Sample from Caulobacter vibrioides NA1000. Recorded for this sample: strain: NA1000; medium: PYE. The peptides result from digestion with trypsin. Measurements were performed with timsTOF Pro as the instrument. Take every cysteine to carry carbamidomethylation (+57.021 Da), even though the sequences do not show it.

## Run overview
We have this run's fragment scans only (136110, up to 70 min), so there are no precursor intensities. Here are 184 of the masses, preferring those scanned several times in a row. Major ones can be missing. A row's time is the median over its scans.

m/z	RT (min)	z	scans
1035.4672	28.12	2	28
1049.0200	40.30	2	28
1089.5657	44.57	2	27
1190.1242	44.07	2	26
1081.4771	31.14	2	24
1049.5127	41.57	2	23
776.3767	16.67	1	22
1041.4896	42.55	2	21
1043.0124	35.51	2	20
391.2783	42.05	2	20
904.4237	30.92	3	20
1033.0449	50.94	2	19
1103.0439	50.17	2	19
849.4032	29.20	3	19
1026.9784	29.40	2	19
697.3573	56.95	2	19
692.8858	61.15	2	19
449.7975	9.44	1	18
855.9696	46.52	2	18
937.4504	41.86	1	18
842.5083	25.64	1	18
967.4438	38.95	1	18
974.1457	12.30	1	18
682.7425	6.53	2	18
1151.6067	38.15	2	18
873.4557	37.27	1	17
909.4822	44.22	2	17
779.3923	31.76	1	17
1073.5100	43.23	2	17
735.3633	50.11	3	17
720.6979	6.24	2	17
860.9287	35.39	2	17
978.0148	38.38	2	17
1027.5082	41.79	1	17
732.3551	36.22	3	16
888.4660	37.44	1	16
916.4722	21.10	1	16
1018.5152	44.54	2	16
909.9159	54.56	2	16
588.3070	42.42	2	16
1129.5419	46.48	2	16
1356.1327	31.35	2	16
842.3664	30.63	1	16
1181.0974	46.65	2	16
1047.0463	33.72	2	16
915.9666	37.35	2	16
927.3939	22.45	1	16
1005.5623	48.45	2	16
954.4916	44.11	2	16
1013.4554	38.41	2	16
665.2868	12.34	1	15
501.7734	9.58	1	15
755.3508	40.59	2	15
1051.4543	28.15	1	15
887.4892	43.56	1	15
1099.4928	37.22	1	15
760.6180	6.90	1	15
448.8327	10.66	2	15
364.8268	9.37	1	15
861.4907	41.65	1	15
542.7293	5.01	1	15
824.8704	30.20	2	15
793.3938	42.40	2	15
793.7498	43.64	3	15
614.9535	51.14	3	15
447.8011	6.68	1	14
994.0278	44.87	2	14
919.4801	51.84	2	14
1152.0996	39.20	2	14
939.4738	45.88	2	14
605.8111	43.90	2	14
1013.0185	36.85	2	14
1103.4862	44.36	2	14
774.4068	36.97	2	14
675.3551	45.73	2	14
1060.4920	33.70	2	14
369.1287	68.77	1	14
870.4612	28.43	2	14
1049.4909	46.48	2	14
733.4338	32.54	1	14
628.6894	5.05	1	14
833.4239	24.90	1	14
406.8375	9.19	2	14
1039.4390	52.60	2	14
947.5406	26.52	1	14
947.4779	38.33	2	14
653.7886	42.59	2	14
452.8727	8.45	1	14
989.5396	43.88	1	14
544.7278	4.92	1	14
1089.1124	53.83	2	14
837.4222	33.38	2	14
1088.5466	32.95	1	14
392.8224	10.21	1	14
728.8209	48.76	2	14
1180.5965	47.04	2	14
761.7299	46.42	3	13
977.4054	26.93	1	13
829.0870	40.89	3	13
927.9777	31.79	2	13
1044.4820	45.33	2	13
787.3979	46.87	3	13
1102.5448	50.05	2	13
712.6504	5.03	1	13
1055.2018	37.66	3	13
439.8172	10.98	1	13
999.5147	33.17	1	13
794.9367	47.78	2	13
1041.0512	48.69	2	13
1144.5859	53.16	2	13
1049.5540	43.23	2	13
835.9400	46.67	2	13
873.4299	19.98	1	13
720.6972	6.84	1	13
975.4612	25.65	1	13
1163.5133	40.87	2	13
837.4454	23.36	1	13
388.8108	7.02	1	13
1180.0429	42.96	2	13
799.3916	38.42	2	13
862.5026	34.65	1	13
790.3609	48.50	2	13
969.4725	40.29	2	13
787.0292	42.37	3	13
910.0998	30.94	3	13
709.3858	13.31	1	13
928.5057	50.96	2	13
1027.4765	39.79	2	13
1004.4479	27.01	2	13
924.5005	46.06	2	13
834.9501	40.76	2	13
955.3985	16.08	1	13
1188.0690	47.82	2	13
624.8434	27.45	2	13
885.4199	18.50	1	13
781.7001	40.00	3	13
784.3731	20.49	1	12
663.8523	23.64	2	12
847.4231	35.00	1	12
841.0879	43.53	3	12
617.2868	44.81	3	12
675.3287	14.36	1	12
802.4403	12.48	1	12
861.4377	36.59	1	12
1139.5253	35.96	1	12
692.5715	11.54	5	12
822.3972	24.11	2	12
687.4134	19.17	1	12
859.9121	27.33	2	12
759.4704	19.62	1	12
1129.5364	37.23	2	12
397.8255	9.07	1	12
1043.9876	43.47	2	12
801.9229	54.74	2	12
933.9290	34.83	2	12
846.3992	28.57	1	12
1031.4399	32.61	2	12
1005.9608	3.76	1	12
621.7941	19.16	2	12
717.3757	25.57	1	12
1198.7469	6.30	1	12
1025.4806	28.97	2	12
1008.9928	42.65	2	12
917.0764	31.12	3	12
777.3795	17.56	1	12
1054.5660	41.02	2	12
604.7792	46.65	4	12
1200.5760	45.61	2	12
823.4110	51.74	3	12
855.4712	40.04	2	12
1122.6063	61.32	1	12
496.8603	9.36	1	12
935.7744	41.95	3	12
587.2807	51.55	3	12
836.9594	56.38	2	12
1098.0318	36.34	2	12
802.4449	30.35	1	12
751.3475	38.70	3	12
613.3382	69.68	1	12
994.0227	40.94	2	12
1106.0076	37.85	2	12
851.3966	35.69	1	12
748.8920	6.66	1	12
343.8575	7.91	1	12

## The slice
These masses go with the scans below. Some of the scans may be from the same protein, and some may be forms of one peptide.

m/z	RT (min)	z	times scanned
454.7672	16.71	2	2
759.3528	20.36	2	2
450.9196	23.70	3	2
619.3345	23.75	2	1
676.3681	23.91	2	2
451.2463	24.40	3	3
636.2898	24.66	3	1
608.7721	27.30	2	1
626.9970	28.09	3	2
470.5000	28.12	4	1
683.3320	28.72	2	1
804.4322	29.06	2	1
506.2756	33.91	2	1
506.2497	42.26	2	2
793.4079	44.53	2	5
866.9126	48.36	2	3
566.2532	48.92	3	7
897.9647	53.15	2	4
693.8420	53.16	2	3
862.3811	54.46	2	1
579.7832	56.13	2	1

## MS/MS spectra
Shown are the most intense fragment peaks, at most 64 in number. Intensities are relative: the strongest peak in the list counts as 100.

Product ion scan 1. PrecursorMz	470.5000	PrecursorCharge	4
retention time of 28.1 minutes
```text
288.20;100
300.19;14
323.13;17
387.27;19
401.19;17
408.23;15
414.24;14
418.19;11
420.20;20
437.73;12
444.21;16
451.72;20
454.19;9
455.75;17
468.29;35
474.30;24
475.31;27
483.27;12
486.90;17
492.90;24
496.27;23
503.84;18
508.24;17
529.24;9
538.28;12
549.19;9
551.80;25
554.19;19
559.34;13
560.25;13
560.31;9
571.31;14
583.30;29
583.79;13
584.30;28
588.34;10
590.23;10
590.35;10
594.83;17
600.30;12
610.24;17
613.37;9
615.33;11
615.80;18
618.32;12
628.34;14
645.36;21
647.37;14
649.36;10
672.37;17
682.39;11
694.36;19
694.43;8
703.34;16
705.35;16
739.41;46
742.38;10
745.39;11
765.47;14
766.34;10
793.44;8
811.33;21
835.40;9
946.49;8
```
Peak annotations:
m/z 288.20: y2 +LR
m/z 387.27: y3 +V
m/z 474.30: y4 +S
m/z 588.34: y5 +N
m/z 645.36: y6 +G
m/z 694.36: b5
m/z 496.27: b8++ +PTV
m/z 703.34: b12++
m/z 571.31: y5-NH3
m/z 628.34: y6-NH3
m/z 742.38: y7-H2O
m/z 584.30: y11-H2O++
m/z 401.19: b3-H2O
m/z 437.73: b7-H2O++
m/z 444.21: internal TVQD
Peptide call: RDFFKPTVQDGNSVLR
Assignment confidence: very likely, 90%
Alternatives: nothing close
Protein: 2-oxoglutarate-dependent ethylene/succinate-forming enzyme (CCNA_00200, A0A0H3C4P2)

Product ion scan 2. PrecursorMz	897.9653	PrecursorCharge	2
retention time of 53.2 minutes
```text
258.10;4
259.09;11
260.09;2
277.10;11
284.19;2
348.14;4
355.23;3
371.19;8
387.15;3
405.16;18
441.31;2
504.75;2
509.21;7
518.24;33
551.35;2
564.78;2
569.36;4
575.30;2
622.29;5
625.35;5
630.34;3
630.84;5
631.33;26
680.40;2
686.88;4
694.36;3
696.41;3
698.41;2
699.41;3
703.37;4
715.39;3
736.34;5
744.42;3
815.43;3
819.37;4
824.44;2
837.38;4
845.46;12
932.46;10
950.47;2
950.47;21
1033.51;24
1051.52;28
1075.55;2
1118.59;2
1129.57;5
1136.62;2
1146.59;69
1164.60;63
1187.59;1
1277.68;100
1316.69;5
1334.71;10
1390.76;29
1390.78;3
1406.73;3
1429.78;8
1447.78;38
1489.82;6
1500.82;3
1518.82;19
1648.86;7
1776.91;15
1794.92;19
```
Peak annotations:
m/z 277.10: y2 +EE
m/z 348.14: y3 +A
m/z 405.16: y4 +G
m/z 518.24: y5 +L
m/z 631.33: y6 +L
m/z 744.42: y7 +L
m/z 845.46: y8 +T
m/z 509.21: b6
m/z 622.29: b7 +I
m/z 736.34: b8 +N
m/z 837.38: b9 +T
m/z 950.47: b10 +I
m/z 1051.52: b11 +T
m/z 1164.60: b12 +L
m/z 1277.68: b13 +L
m/z 1390.76: b14 +L
m/z 1447.78: b15 +G
m/z 1518.82: b16 +A
m/z 824.44: b17++ +E
m/z 259.09: y2-H2O
m/z 387.15: y4-H2O
m/z 1648.86: y16-H2O
m/z 819.37: b9-H2O
m/z 932.46: b10-H2O
m/z 1033.51: b11-H2O
m/z 1146.59: b12-H2O
m/z 630.34: b13-H2O++
m/z 630.84: b13-NH3++
m/z 686.88: b14-H2O++
m/z 1429.78: b15-H2O
m/z 715.39: b15-H2O++
m/z 1500.82: b16-H2O
m/z 815.43: b17-H2O++
m/z 1794.92: prec
m/z 355.23: internal LLGA
m/z 371.19: internal LGAE
m/z 441.31: internal ITLL
Peptide call: AGAHGDINTITLLLGAEE
Assignment confidence: near certain, 99%
Alternatives: nothing close
Protein: 2-oxoglutarate-dependent ethylene/succinate-forming enzyme (CCNA_00200, A0A0H3C4P2)

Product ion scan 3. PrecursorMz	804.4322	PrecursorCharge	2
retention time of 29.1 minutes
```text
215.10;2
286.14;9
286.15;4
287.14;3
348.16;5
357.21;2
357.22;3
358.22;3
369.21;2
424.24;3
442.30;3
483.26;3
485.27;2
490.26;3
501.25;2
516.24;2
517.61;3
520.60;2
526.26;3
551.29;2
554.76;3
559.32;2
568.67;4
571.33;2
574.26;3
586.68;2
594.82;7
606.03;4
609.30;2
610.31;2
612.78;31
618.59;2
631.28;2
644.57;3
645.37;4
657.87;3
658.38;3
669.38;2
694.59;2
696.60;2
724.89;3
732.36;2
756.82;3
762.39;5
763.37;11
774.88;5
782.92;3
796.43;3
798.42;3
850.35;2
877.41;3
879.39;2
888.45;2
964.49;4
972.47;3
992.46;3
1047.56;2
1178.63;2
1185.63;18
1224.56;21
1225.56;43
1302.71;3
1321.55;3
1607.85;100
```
Peak annotations:
m/z 645.37: y6
m/z 888.45: y8 +QD
m/z 1185.63: y11 +PTV
m/z 571.33: y5-NH3
m/z 485.27: y9-H2O++
m/z 1607.85: prec
Peptide call: FFKPTVQDGNSVLR
Assignment confidence: toss-up, 40%
Alternatives: nothing close
Protein: 2-oxoglutarate-dependent ethylene/succinate-forming enzyme (CCNA_00200, A0A0H3C4P2), if the peptide is right

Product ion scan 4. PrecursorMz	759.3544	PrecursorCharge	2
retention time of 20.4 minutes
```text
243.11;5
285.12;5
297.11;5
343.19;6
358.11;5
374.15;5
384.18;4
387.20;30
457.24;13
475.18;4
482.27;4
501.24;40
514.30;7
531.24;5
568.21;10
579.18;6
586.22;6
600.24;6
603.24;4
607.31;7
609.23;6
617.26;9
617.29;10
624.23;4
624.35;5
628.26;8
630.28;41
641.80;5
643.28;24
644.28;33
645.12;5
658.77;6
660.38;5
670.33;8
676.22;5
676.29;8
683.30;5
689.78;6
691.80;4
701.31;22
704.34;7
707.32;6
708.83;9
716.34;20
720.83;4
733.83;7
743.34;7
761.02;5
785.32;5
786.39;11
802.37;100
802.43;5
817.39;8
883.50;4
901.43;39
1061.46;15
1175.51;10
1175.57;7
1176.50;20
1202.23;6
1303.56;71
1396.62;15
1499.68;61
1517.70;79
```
Peak annotations:
m/z 387.20: y3 +PDR
m/z 501.24: y4 +N
m/z 630.28: y5 +E
m/z 701.31: y6 +A
m/z 802.37: y7 +T
m/z 901.43: y8 +V
m/z 1061.46: y9 +C
m/z 531.24: y9++
m/z 1175.51: y10 +N
m/z 1303.56: y11 +Q
m/z 708.83: y12++ +L
m/z 343.19: b3 +TLQ
m/z 457.24: b4 +N
m/z 617.26: b5 +C
m/z 716.34: b6 +V
m/z 817.39: b7 +T
m/z 643.28: y11-H2O++
m/z 600.24: b5-NH3
m/z 1517.70: prec
m/z 243.11: internal QN
m/z 374.15: internal NCV
Peptide call: TLQNCVTAENPDR
Assignment confidence: near certain, 99%
Alternatives: nothing close
Protein: 2-oxoglutarate-dependent ethylene/succinate-forming enzyme (CCNA_00200, A0A0H3C4P2)

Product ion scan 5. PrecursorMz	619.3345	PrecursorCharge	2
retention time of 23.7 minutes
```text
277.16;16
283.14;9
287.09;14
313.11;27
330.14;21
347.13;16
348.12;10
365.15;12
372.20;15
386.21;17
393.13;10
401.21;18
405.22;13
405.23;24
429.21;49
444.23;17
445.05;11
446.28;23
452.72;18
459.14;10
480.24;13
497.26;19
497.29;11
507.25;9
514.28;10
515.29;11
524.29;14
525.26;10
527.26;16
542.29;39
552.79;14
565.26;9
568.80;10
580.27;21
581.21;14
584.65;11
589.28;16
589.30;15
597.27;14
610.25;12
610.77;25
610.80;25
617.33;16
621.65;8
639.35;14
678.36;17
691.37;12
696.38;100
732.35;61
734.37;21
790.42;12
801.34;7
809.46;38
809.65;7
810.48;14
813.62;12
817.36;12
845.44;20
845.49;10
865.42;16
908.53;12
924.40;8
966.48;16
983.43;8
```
Peak annotations:
m/z 696.38: y6
m/z 809.46: y7 +L
m/z 405.23: y7++
m/z 908.53: y8 +V
m/z 568.80: y10++ +NN
m/z 330.14: b3 +TNN
m/z 429.21: b4 +V
m/z 542.29: b5 +L
m/z 639.35: b6 +P
m/z 678.36: y6-H2O
m/z 313.11: b3-NH3
m/z 524.29: b5-H2O
m/z 525.26: b5-NH3
m/z 401.21: a4
Peptide call: TNNVLPSTVHR
Assignment confidence: near certain, 99%
Alternatives: nothing close
Protein: 2-oxoglutarate-dependent ethylene/succinate-forming enzyme (CCNA_00200, A0A0H3C4P2)

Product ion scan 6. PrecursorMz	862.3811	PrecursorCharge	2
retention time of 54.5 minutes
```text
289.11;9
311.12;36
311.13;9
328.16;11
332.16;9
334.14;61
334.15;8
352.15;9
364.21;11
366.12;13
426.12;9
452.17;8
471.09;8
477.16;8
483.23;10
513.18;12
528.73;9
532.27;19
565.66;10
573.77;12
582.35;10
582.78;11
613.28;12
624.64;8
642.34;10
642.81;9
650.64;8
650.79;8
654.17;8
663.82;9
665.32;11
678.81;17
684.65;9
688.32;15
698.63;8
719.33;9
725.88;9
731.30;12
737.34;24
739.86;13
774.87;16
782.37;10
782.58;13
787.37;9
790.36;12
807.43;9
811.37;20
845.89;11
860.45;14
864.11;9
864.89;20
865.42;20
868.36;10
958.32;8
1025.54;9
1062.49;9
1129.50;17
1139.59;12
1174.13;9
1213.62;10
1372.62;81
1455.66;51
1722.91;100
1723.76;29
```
Peak annotations:
m/z 311.12: y2 +YE
m/z 513.18: y4 +SD
m/z 731.30: y6 +FA
m/z 868.36: y7 +H
m/z 1372.62: y11
m/z 737.34: y12++ +T
m/z 352.15: b3 +YST
m/z 1455.66: y12-H2O
m/z 334.14: b3-H2O
m/z 1723.76: prec
m/z 642.34: internal PFFLH
Peptide call: YSTPFFLHFASDYE
Assignment confidence: likely, 80%
Alternatives: nothing close
Protein: 2-oxoglutarate-dependent ethylene/succinate-forming enzyme (CCNA_00200, A0A0H3C4P2), if the peptide is right

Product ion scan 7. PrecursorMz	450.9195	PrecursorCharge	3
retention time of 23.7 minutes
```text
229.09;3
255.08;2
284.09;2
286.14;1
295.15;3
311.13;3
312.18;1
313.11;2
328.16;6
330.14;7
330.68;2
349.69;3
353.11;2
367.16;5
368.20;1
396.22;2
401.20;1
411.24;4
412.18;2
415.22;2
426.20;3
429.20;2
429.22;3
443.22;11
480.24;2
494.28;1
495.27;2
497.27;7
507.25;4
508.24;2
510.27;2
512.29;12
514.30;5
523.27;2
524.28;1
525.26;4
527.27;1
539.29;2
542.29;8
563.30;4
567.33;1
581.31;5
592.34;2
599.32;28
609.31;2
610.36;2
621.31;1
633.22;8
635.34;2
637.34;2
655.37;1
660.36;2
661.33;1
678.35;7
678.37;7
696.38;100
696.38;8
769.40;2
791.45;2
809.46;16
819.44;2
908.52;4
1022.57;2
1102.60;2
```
Against scan 5, this peptide measures about 113.08 Da heavier. Recurring here: scan 5's y6, y7 and y8. Moved by the same mass: that scan's b3 to 443.22 (b4 here), b4 to 542.29 (b5 here), b5 to 655.37 (b6 here).
Peak annotations:
m/z 312.18: y2 +HR
m/z 411.24: y3 +V
m/z 512.29: y4 +T
m/z 599.32: y5 +S
m/z 696.38: y6 +P
m/z 809.46: y7 +L
m/z 908.52: y8 +V
m/z 1022.57: y9 +N
m/z 443.22: b4
m/z 542.29: b5 +V
m/z 655.37: b6 +L
m/z 295.15: y2-NH3
m/z 494.28: y4-H2O
m/z 581.31: y5-H2O
m/z 678.37: y6-H2O
m/z 791.45: y7-H2O
m/z 396.22: y7-H2O++
m/z 426.20: b4-NH3
m/z 524.28: b5-H2O
m/z 525.26: b5-NH3
m/z 415.22: a4
m/z 514.30: a5
m/z 328.16: internal NNV
m/z 330.14: internal TNN
m/z 429.20: internal TNNV
Peptide call: LTNNVLPSTVHR
Assignment confidence: near certain, 99%
Alternatives: nothing close
Protein: 2-oxoglutarate-dependent ethylene/succinate-forming enzyme (CCNA_00200, A0A0H3C4P2)

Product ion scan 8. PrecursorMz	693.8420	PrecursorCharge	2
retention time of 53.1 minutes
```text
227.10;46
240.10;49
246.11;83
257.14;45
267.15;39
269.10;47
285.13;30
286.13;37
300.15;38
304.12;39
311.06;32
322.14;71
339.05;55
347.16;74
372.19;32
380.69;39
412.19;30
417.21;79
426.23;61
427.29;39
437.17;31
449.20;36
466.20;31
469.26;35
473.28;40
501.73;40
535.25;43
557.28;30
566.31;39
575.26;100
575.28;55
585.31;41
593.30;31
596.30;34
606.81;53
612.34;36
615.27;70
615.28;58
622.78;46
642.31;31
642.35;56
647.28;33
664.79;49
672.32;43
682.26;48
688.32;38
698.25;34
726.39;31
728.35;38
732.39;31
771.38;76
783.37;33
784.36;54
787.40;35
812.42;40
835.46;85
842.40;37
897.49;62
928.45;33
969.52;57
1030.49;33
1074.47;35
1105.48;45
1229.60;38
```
Peak annotations:
m/z 812.42: y7
m/z 347.16: b4
m/z 575.26: b6 +ID
m/z 672.32: b7 +P
m/z 771.38: b8 +V
Peptide call: STSAIDPVSFSLY
Assignment confidence: toss-up, 50%
Alternatives: nothing close
Protein: 2-oxoglutarate-dependent ethylene/succinate-forming enzyme (CCNA_00200, A0A0H3C4P2), if the peptide is right

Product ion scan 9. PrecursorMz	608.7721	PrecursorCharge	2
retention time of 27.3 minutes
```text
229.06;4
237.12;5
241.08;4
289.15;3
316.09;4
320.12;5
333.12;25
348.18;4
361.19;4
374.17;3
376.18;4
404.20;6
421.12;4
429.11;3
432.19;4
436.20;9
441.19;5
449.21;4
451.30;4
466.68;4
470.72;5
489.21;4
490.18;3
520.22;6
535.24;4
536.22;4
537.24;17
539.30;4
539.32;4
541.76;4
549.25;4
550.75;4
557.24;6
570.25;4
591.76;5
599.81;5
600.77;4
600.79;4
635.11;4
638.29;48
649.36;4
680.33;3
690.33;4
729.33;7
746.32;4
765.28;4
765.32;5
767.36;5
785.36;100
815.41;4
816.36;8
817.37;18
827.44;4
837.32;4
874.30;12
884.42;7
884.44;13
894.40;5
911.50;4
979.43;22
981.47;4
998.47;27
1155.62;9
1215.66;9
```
Peak annotations:
m/z 436.20: y3 +TCR
m/z 537.24: y4 +T
m/z 638.29: y5 +T
m/z 785.36: y6 +F
m/z 998.47: y8 +NV
m/z 333.12: b3 +SMN
m/z 432.19: b4 +V
m/z 520.22: y4-NH3
m/z 316.09: b3-NH3
m/z 361.19: internal NVF
Peptide call: SMNVFTTTCR
Assignment confidence: near certain, 99%
Alternatives: nothing close
Protein: Flagellum-specific ATP synthase (fliI, B8H363)

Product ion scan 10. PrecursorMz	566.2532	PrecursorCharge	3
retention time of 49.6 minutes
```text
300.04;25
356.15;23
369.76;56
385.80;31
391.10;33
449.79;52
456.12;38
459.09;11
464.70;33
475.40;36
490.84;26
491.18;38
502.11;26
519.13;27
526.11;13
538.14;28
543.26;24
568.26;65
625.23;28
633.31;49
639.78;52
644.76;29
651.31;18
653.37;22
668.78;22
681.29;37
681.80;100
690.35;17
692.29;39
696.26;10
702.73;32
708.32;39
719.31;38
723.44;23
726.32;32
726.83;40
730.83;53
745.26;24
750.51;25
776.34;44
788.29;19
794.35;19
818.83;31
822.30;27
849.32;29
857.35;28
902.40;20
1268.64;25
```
Peak annotations: -
Peptide call: unassigned

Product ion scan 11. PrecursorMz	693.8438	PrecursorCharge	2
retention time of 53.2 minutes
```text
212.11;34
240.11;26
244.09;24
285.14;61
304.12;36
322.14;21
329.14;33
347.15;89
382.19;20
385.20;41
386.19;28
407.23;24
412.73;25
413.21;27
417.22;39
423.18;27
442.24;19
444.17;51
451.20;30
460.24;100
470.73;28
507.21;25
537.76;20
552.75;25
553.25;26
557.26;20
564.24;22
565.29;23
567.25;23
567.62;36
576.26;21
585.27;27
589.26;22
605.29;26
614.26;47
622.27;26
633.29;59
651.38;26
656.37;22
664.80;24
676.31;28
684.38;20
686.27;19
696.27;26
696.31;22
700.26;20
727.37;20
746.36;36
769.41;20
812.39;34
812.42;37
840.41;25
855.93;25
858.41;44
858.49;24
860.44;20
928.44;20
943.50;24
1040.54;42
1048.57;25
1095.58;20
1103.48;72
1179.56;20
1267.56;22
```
Peak annotations:
m/z 382.19: y3 +SLY
m/z 812.42: y7
m/z 1040.54: y9 +ID
m/z 347.15: b4
m/z 460.24: b5 +I
m/z 858.41: b9
m/z 329.14: b4-H2O
m/z 557.26: b6-H2O
m/z 840.41: b9-H2O
Peptide call: STSAIDPVSFSLY
Assignment confidence: likely, 70%
Alternatives: nothing close
Protein: 2-oxoglutarate-dependent ethylene/succinate-forming enzyme (CCNA_00200, A0A0H3C4P2), if the peptide is right

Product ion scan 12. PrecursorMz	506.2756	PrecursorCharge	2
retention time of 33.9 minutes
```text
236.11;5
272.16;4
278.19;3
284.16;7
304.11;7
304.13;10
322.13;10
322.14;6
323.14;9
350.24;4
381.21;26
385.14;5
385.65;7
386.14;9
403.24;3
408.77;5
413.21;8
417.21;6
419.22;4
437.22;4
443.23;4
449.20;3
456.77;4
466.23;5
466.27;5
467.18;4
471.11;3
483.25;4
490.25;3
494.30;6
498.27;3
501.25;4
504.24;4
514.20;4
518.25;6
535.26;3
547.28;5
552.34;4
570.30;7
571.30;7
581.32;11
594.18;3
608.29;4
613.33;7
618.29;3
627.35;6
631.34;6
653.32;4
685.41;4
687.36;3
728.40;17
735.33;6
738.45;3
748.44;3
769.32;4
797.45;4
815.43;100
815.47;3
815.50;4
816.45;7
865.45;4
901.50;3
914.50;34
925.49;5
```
Peak annotations:
m/z 381.21: y3 +YAK
m/z 494.30: y4 +L
m/z 581.32: y5 +S
m/z 728.40: y6 +F
m/z 815.43: y7 +S
m/z 914.50: y8 +V
m/z 284.16: b3 +PVS
m/z 518.25: b5 +FS
m/z 631.34: b6 +L
m/z 865.45: b8 +YA
m/z 413.21: b4-H2O
m/z 613.33: b6-H2O
Peptide call: PVSFSLYAK
Assignment confidence: near certain, 99%
Alternatives: nothing close
Protein: 2-oxoglutarate-dependent ethylene/succinate-forming enzyme (CCNA_00200, A0A0H3C4P2)

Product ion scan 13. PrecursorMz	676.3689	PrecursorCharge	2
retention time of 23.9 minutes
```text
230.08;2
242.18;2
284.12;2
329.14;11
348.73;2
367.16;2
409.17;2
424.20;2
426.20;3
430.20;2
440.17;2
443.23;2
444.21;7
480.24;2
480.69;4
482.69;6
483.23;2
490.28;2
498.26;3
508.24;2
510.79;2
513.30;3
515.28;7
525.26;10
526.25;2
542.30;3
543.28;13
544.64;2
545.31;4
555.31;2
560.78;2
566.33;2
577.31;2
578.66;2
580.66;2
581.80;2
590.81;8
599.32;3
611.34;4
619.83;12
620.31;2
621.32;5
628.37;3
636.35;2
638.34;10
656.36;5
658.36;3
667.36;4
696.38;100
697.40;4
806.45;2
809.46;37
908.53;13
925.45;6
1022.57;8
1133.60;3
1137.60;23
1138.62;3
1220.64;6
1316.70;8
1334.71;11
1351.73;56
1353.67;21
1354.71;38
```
Compared with scan 7, this peptide measures about 0.99 Da heavier. The peaks in common include scan 7's y5, y6, y7, y8 and y9. Shifted by that mass: that scan's b4 to 444.21, b5 to 543.28, b6 to 656.36.
Peak annotations:
m/z 599.32: y5
m/z 696.38: y6 +P
m/z 809.46: y7 +L
m/z 908.53: y8 +V
m/z 1022.57: y9 +N
m/z 1137.60: y10 +N[Deamidated]
m/z 619.83: y11++ +T
m/z 444.21: b4
m/z 543.28: b5 +V
m/z 656.36: b6 +L
m/z 560.78: y10-NH3++
m/z 1220.64: y11-H2O
m/z 426.20: b4-H2O
m/z 525.26: b5-H2O
m/z 526.25: b5-NH3
m/z 638.34: b6-H2O
m/z 515.28: a5
m/z 628.37: a6
m/z 667.36: prec-H2O++
m/z 1351.73: prec
m/z 329.14: internal N[Deamidated]NV
Peptide call: LTN[Deamidated]NVLPSTVHR
Assignment confidence: near certain, 98%
Alternatives: nothing close
Protein: 2-oxoglutarate-dependent ethylene/succinate-forming enzyme (CCNA_00200, A0A0H3C4P2)

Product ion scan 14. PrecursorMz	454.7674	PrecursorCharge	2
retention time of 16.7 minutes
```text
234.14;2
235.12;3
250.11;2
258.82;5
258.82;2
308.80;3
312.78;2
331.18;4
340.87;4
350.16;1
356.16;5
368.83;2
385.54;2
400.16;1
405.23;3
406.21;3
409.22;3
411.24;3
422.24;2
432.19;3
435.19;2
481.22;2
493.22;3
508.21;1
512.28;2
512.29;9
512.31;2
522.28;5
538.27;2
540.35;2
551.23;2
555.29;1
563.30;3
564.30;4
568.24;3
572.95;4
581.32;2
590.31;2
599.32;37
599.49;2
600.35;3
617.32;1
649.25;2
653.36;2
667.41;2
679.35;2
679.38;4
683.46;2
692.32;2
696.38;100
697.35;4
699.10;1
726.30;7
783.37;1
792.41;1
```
Compared with scan 7, this peptide measures about 442.22 Da lighter. Recurring here: scan 7's y3, y4, y5 and y6.
Peak annotations:
m/z 411.24: y3 +VHR
m/z 512.29: y4 +T
m/z 599.32: y5 +S
m/z 696.38: y6 +P
m/z 405.23: y7++ +L
m/z 581.32: y5-H2O
m/z 679.35: y6-NH3
Peptide call: VLPSTVHR
Assignment confidence: near certain, 99%
Alternatives: nothing close
Protein: 2-oxoglutarate-dependent ethylene/succinate-forming enzyme (CCNA_00200, A0A0H3C4P2)

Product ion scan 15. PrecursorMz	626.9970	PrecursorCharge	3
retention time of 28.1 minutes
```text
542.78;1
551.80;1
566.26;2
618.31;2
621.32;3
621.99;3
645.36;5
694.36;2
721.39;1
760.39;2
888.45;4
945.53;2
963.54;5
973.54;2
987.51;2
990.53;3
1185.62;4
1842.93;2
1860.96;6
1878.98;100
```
Peak annotations:
m/z 645.36: y6
m/z 760.39: y7 +D
m/z 888.45: y8 +Q
m/z 987.51: y9 +V
m/z 1185.62: y11 +PT
m/z 566.26: b4
m/z 694.36: b5 +K
m/z 973.54: b8-H2O
m/z 621.32: prec-NH3+++
m/z 1878.98: prec
Peptide call: RDFFKPTVQDGNSVLR
Assignment confidence: very likely, 90%
Alternatives: nothing close
Protein: 2-oxoglutarate-dependent ethylene/succinate-forming enzyme (CCNA_00200, A0A0H3C4P2)

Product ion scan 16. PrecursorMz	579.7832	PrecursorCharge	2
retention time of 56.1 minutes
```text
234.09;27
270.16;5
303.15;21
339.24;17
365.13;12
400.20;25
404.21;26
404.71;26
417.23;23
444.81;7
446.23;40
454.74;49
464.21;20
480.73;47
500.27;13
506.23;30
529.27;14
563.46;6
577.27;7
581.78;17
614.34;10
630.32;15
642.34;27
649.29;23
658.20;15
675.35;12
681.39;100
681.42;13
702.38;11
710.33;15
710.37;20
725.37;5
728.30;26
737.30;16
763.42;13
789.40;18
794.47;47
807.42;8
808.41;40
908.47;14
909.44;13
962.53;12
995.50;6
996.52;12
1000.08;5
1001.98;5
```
Peak annotations:
m/z 303.15: y2 +HF
m/z 710.37: y5 +FFL
m/z 807.42: y6 +P
m/z 404.21: y6++
m/z 908.47: y7 +T
m/z 454.74: y7++
m/z 995.50: y8 +S
Peptide call: YSTPFFLHF
Assignment confidence: near certain, 99%
Alternatives: nothing close
Protein: 2-oxoglutarate-dependent ethylene/succinate-forming enzyme (CCNA_00200, A0A0H3C4P2)

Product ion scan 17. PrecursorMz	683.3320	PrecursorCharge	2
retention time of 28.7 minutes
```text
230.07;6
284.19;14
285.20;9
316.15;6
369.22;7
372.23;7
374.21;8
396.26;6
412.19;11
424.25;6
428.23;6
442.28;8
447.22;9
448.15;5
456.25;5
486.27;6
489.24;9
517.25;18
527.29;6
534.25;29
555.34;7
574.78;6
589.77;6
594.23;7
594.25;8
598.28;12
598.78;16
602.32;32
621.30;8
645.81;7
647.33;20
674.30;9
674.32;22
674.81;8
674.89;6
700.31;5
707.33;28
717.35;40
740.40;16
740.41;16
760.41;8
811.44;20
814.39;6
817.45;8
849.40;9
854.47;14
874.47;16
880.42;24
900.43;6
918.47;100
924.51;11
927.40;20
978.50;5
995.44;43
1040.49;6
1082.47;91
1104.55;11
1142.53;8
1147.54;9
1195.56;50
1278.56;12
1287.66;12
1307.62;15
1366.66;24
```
Peak annotations:
m/z 374.21: y3 +QAR
m/z 489.24: y4 +D
m/z 602.32: y5 +L
m/z 717.35: y6 +D
m/z 880.42: y7 +Y
m/z 995.44: y8 +D
m/z 1082.47: y9 +S
m/z 1195.56: y10 +L
m/z 598.28: y10++
m/z 284.19: b3 +AVL
m/z 700.31: y6-NH3
m/z 589.77: y10-NH3++
m/z 674.32: prec-H2O++
m/z 674.81: prec-NH3++
m/z 598.78: y10++ iso1
Peptide call: AVLSDYDLDQAR
Assignment confidence: near certain, 99%
Alternatives: nothing close
Protein: 2-oxoglutarate-dependent ethylene/succinate-forming enzyme (CCNA_00200, A0A0H3C4P2)

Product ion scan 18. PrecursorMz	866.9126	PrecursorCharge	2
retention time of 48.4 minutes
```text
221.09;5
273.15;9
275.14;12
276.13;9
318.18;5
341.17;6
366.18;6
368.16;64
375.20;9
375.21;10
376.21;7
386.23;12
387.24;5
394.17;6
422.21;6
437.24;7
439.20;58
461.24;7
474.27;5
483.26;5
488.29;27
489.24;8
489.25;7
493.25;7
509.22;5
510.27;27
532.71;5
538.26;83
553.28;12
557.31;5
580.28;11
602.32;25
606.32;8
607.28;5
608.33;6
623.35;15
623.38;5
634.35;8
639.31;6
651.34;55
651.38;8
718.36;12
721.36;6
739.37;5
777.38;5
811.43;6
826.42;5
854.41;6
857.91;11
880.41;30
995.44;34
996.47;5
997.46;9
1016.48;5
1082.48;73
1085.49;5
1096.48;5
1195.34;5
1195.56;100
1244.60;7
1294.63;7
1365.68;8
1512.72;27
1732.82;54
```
Relative to scan 17, the neutral mass is about 367.16 Da heavier. Shared peaks include scan 17's y4, y5, y7, y8, y9 and y10. Moved by the same mass: that scan's b3 to 651.34 (b6 here).
Peak annotations:
m/z 489.24: y4
m/z 602.32: y5 +L
m/z 880.41: y7 +YD
m/z 995.44: y8 +D
m/z 1082.48: y9 +S
m/z 1195.56: y10 +L
m/z 1294.63: y11 +V
m/z 1365.68: y12 +A
m/z 1512.72: y13 +F
m/z 221.09: b2 +YG
m/z 368.16: b3 +F
m/z 439.20: b4 +A
m/z 538.26: b5 +V
m/z 651.34: b6 +L
m/z 1016.48: b9 +SDY
m/z 1244.60: b11 +DL
m/z 639.31: y11-NH3++
m/z 510.27: a5
m/z 623.35: a6
m/z 857.91: prec-H2O++
m/z 276.13: internal GFA
m/z 318.18: internal FAV
Peptide call: YGFAVLSDYDLDQAR
Assignment confidence: near certain, 99%
Alternatives: nothing close
Protein: 2-oxoglutarate-dependent ethylene/succinate-forming enzyme (CCNA_00200, A0A0H3C4P2)

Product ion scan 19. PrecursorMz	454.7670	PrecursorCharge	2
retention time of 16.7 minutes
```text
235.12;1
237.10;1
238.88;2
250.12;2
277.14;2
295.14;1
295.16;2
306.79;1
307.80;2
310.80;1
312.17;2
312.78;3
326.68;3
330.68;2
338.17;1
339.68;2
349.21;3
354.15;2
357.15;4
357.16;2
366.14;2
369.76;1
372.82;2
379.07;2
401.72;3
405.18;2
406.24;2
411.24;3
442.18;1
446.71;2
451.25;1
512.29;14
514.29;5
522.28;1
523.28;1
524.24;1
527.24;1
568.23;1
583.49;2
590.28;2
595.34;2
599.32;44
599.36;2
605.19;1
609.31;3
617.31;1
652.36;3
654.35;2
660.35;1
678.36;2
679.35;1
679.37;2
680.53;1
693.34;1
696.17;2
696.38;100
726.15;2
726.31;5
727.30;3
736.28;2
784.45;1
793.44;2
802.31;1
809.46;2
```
Same precursor as scan 14 and at about the same time. Shared peaks include scan 14's y3, y4, y5 and y6.
Peak annotations:
m/z 312.17: y2 +HR
m/z 411.24: y3 +V
m/z 512.29: y4 +T
m/z 599.32: y5 +S
m/z 696.38: y6 +P
m/z 809.46: y7 +L
m/z 678.36: y6-H2O
m/z 679.35: y6-NH3
Peptide call: VLPSTVHR
Assignment confidence: near certain, 99%
Alternatives: nothing close
Protein: 2-oxoglutarate-dependent ethylene/succinate-forming enzyme (CCNA_00200, A0A0H3C4P2)

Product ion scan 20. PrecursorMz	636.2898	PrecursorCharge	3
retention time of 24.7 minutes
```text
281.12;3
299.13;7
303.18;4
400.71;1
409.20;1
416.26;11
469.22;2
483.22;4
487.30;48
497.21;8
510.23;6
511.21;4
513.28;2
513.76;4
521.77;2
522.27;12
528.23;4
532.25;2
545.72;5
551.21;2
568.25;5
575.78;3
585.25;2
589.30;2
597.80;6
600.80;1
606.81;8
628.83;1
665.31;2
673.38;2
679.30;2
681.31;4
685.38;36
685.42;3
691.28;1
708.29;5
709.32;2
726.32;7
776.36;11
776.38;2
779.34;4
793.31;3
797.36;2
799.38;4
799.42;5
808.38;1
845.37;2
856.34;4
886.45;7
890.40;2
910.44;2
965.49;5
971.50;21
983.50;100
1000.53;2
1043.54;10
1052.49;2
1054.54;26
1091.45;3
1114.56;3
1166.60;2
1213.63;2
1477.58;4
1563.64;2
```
Peak annotations:
m/z 679.30: y5
m/z 776.36: y6 +P
m/z 890.40: y7 +N
m/z 510.23: y8++ +E
m/z 799.38: b7-H2O
Peptide call: TLQNCVTAENPDRYPE
Assignment confidence: likely, 65%
Alternatives: nothing close
Protein: 2-oxoglutarate-dependent ethylene/succinate-forming enzyme (CCNA_00200, A0A0H3C4P2), if the peptide is right

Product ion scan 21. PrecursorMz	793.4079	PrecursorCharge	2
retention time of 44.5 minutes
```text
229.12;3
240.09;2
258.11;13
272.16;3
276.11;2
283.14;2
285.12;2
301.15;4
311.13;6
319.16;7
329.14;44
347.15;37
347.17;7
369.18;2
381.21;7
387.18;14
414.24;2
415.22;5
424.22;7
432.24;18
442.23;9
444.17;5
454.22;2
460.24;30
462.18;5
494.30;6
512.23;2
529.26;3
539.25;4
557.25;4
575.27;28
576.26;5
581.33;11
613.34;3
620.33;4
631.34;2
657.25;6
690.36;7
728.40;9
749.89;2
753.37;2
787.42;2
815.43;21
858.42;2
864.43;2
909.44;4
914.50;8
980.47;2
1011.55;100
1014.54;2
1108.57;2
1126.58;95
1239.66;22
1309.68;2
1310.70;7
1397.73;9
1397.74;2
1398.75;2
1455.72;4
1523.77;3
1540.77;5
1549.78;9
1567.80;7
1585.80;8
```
Compared with scan 12, this peptide measures about 574.26 Da heavier. Recurring here: that scan's y3, y4, y5, y6, y7 and y8. Shifted by that mass: scan 12's b3 to 858.42 (b9 here).
Peak annotations:
m/z 381.21: y3 +YAK
m/z 494.30: y4 +L
m/z 581.33: y5 +S
m/z 728.40: y6 +F
m/z 815.43: y7 +S
m/z 914.50: y8 +V
m/z 1011.55: y9 +P
m/z 1126.58: y10 +D
m/z 1239.66: y11 +I
m/z 620.33: y11++
m/z 1310.70: y12 +A
m/z 1397.73: y13 +S
m/z 749.89: y14++ +T
m/z 347.15: b4
m/z 460.24: b5 +I
m/z 575.27: b6 +D
m/z 858.42: b9 +PVS
m/z 1108.57: y10-H2O
m/z 690.36: y13-H2O++
m/z 258.11: b3-H2O
m/z 329.14: b4-H2O
m/z 442.23: b5-H2O
m/z 557.25: b6-H2O
m/z 753.37: b8-H2O
m/z 319.16: a4
m/z 432.24: a5
m/z 1585.80: prec
m/z 229.12: internal ID
m/z 387.18: internal SAID
m/z 631.34: internal PVSFSL
Peptide call: STSAIDPVSFSLYAK
Assignment confidence: near certain, 99%
Alternatives: nothing close
Protein: 2-oxoglutarate-dependent ethylene/succinate-forming enzyme (CCNA_00200, A0A0H3C4P2)

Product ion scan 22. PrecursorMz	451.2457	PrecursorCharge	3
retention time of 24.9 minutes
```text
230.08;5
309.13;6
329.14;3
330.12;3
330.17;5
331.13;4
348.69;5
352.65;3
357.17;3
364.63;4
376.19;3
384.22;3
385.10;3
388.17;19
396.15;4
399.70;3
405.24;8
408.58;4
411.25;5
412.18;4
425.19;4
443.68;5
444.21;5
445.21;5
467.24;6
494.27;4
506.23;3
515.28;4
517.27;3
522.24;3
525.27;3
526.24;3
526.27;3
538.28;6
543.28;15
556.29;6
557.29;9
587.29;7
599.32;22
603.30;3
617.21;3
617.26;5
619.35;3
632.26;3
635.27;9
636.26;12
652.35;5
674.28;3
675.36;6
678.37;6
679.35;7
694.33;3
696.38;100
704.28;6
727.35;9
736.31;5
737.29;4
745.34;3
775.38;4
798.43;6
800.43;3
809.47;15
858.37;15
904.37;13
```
The same neutral mass as scan 13, in a different charge state. The peaks in common include scan 13's b4, b5, y5, y6 and y7.
Peak annotations:
m/z 411.25: y3 +VHR
m/z 599.32: y5 +ST
m/z 696.38: y6 +P
m/z 348.69: y6++
m/z 809.47: y7 +L
m/z 405.24: y7++
m/z 330.17: b3 +LTN[Deamidated]
m/z 444.21: b4 +N
m/z 543.28: b5 +V
m/z 678.37: y6-H2O
m/z 525.27: b5-H2O
m/z 515.28: a5
m/z 230.08: internal N[Deamidated]N
m/z 331.13: internal TN[Deamidated]N
Peptide call: LTN[Deamidated]NVLPSTVHR
Assignment confidence: likely, 80%
Alternatives: LTNN[Deamidated]VLPSTVHR [long shot, 10%]
Protein: 2-oxoglutarate-dependent ethylene/succinate-forming enzyme (CCNA_00200, A0A0H3C4P2)

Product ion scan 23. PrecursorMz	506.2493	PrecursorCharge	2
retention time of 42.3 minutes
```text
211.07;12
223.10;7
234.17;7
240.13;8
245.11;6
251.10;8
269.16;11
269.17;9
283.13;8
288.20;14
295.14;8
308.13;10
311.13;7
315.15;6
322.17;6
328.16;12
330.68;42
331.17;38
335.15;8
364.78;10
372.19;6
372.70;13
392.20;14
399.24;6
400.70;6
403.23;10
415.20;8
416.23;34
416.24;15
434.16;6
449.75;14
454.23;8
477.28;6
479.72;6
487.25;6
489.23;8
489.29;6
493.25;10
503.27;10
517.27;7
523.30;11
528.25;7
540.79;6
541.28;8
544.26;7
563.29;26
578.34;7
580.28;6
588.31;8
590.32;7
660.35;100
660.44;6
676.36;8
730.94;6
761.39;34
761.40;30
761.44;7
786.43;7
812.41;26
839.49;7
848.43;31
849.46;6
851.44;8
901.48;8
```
Compared with scan 16, the neutral mass is about 147.07 Da lighter. Moved by the same mass, divided by the ion's charge: scan 16's y5 to 563.29 (y4 here), y6 to 660.35 (y5 here), y6++ to 330.68 (y5++ here), y7 to 761.40 (y6 here), y8 to 848.43 (y7 here).
Peak annotations:
m/z 269.16: y2 +LH
m/z 416.23: y3 +F
m/z 563.29: y4 +F
m/z 660.35: y5 +P
m/z 330.68: y5++
m/z 761.40: y6 +T
m/z 848.43: y7 +S
m/z 251.10: b2 +YS
m/z 372.19: y6-H2O++
m/z 223.10: a2
m/z 392.20: internal PFF
Peptide call: YSTPFFLH
Assignment confidence: near certain, 99%
Alternatives: nothing close
Protein: 2-oxoglutarate-dependent ethylene/succinate-forming enzyme (CCNA_00200, A0A0H3C4P2)

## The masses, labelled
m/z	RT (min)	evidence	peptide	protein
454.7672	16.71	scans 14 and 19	VLPSTVHR	2-oxoglutarate-dependent ethylene/succinate-forming enzyme (A0A0H3C4P2)
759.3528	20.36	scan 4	TLQNCVTAENPDR	2-oxoglutarate-dependent ethylene/succinate-forming enzyme (A0A0H3C4P2)
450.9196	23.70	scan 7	LTNNVLPSTVHR	2-oxoglutarate-dependent ethylene/succinate-forming enzyme (A0A0H3C4P2)
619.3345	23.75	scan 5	TNNVLPSTVHR	2-oxoglutarate-dependent ethylene/succinate-forming enzyme (A0A0H3C4P2)
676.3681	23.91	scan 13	LTN[Deamidated]NVLPSTVHR	2-oxoglutarate-dependent ethylene/succinate-forming enzyme (A0A0H3C4P2)
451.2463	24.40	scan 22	LTN[Deamidated]NVLPSTVHR (site uncertain)	2-oxoglutarate-dependent ethylene/succinate-forming enzyme (A0A0H3C4P2)
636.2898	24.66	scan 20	TLQNCVTAENPDRYPE (uncertain)	2-oxoglutarate-dependent ethylene/succinate-forming enzyme (A0A0H3C4P2), if the peptide is right
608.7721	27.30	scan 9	SMNVFTTTCR	fliI
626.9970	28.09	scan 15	RDFFKPTVQDGNSVLR	2-oxoglutarate-dependent ethylene/succinate-forming enzyme (A0A0H3C4P2)
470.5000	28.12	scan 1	RDFFKPTVQDGNSVLR	2-oxoglutarate-dependent ethylene/succinate-forming enzyme (A0A0H3C4P2)
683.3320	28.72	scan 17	AVLSDYDLDQAR	2-oxoglutarate-dependent ethylene/succinate-forming enzyme (A0A0H3C4P2)
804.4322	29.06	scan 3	FFKPTVQDGNSVLR (only a guess)	2-oxoglutarate-dependent ethylene/succinate-forming enzyme (A0A0H3C4P2), if the peptide is right
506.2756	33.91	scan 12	PVSFSLYAK	2-oxoglutarate-dependent ethylene/succinate-forming enzyme (A0A0H3C4P2)
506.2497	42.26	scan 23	YSTPFFLH	2-oxoglutarate-dependent ethylene/succinate-forming enzyme (A0A0H3C4P2)
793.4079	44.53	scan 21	STSAIDPVSFSLYAK	2-oxoglutarate-dependent ethylene/succinate-forming enzyme (A0A0H3C4P2)
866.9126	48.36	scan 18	YGFAVLSDYDLDQAR	2-oxoglutarate-dependent ethylene/succinate-forming enzyme (A0A0H3C4P2)
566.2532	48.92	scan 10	unknown	-
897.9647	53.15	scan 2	AGAHGDINTITLLLGAEE	2-oxoglutarate-dependent ethylene/succinate-forming enzyme (A0A0H3C4P2)
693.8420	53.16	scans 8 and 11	STSAIDPVSFSLY (uncertain)	2-oxoglutarate-dependent ethylene/succinate-forming enzyme (A0A0H3C4P2), if the peptide is right
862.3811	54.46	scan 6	YSTPFFLHFASDYE (uncertain)	2-oxoglutarate-dependent ethylene/succinate-forming enzyme (A0A0H3C4P2), if the peptide is right
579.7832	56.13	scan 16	YSTPFFLHF	2-oxoglutarate-dependent ethylene/succinate-forming enzyme (A0A0H3C4P2)

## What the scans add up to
- Scans 1, 2, 4, 5, 7, 12, 13, 14, 15, 16, 17, 18, 19, 21, 22 and 23: 12 peptides of 2-oxoglutarate-dependent ethylene/succinate-forming enzyme (CCNA_00200, A0A0H3C4P2). These scans cover residues 2-16, 32-46, 156-171, 187-204, 237-248, 262-270 and 278-290 of its 311 residues. Scans 3, 6, 8, 11 and 20 may belong here too.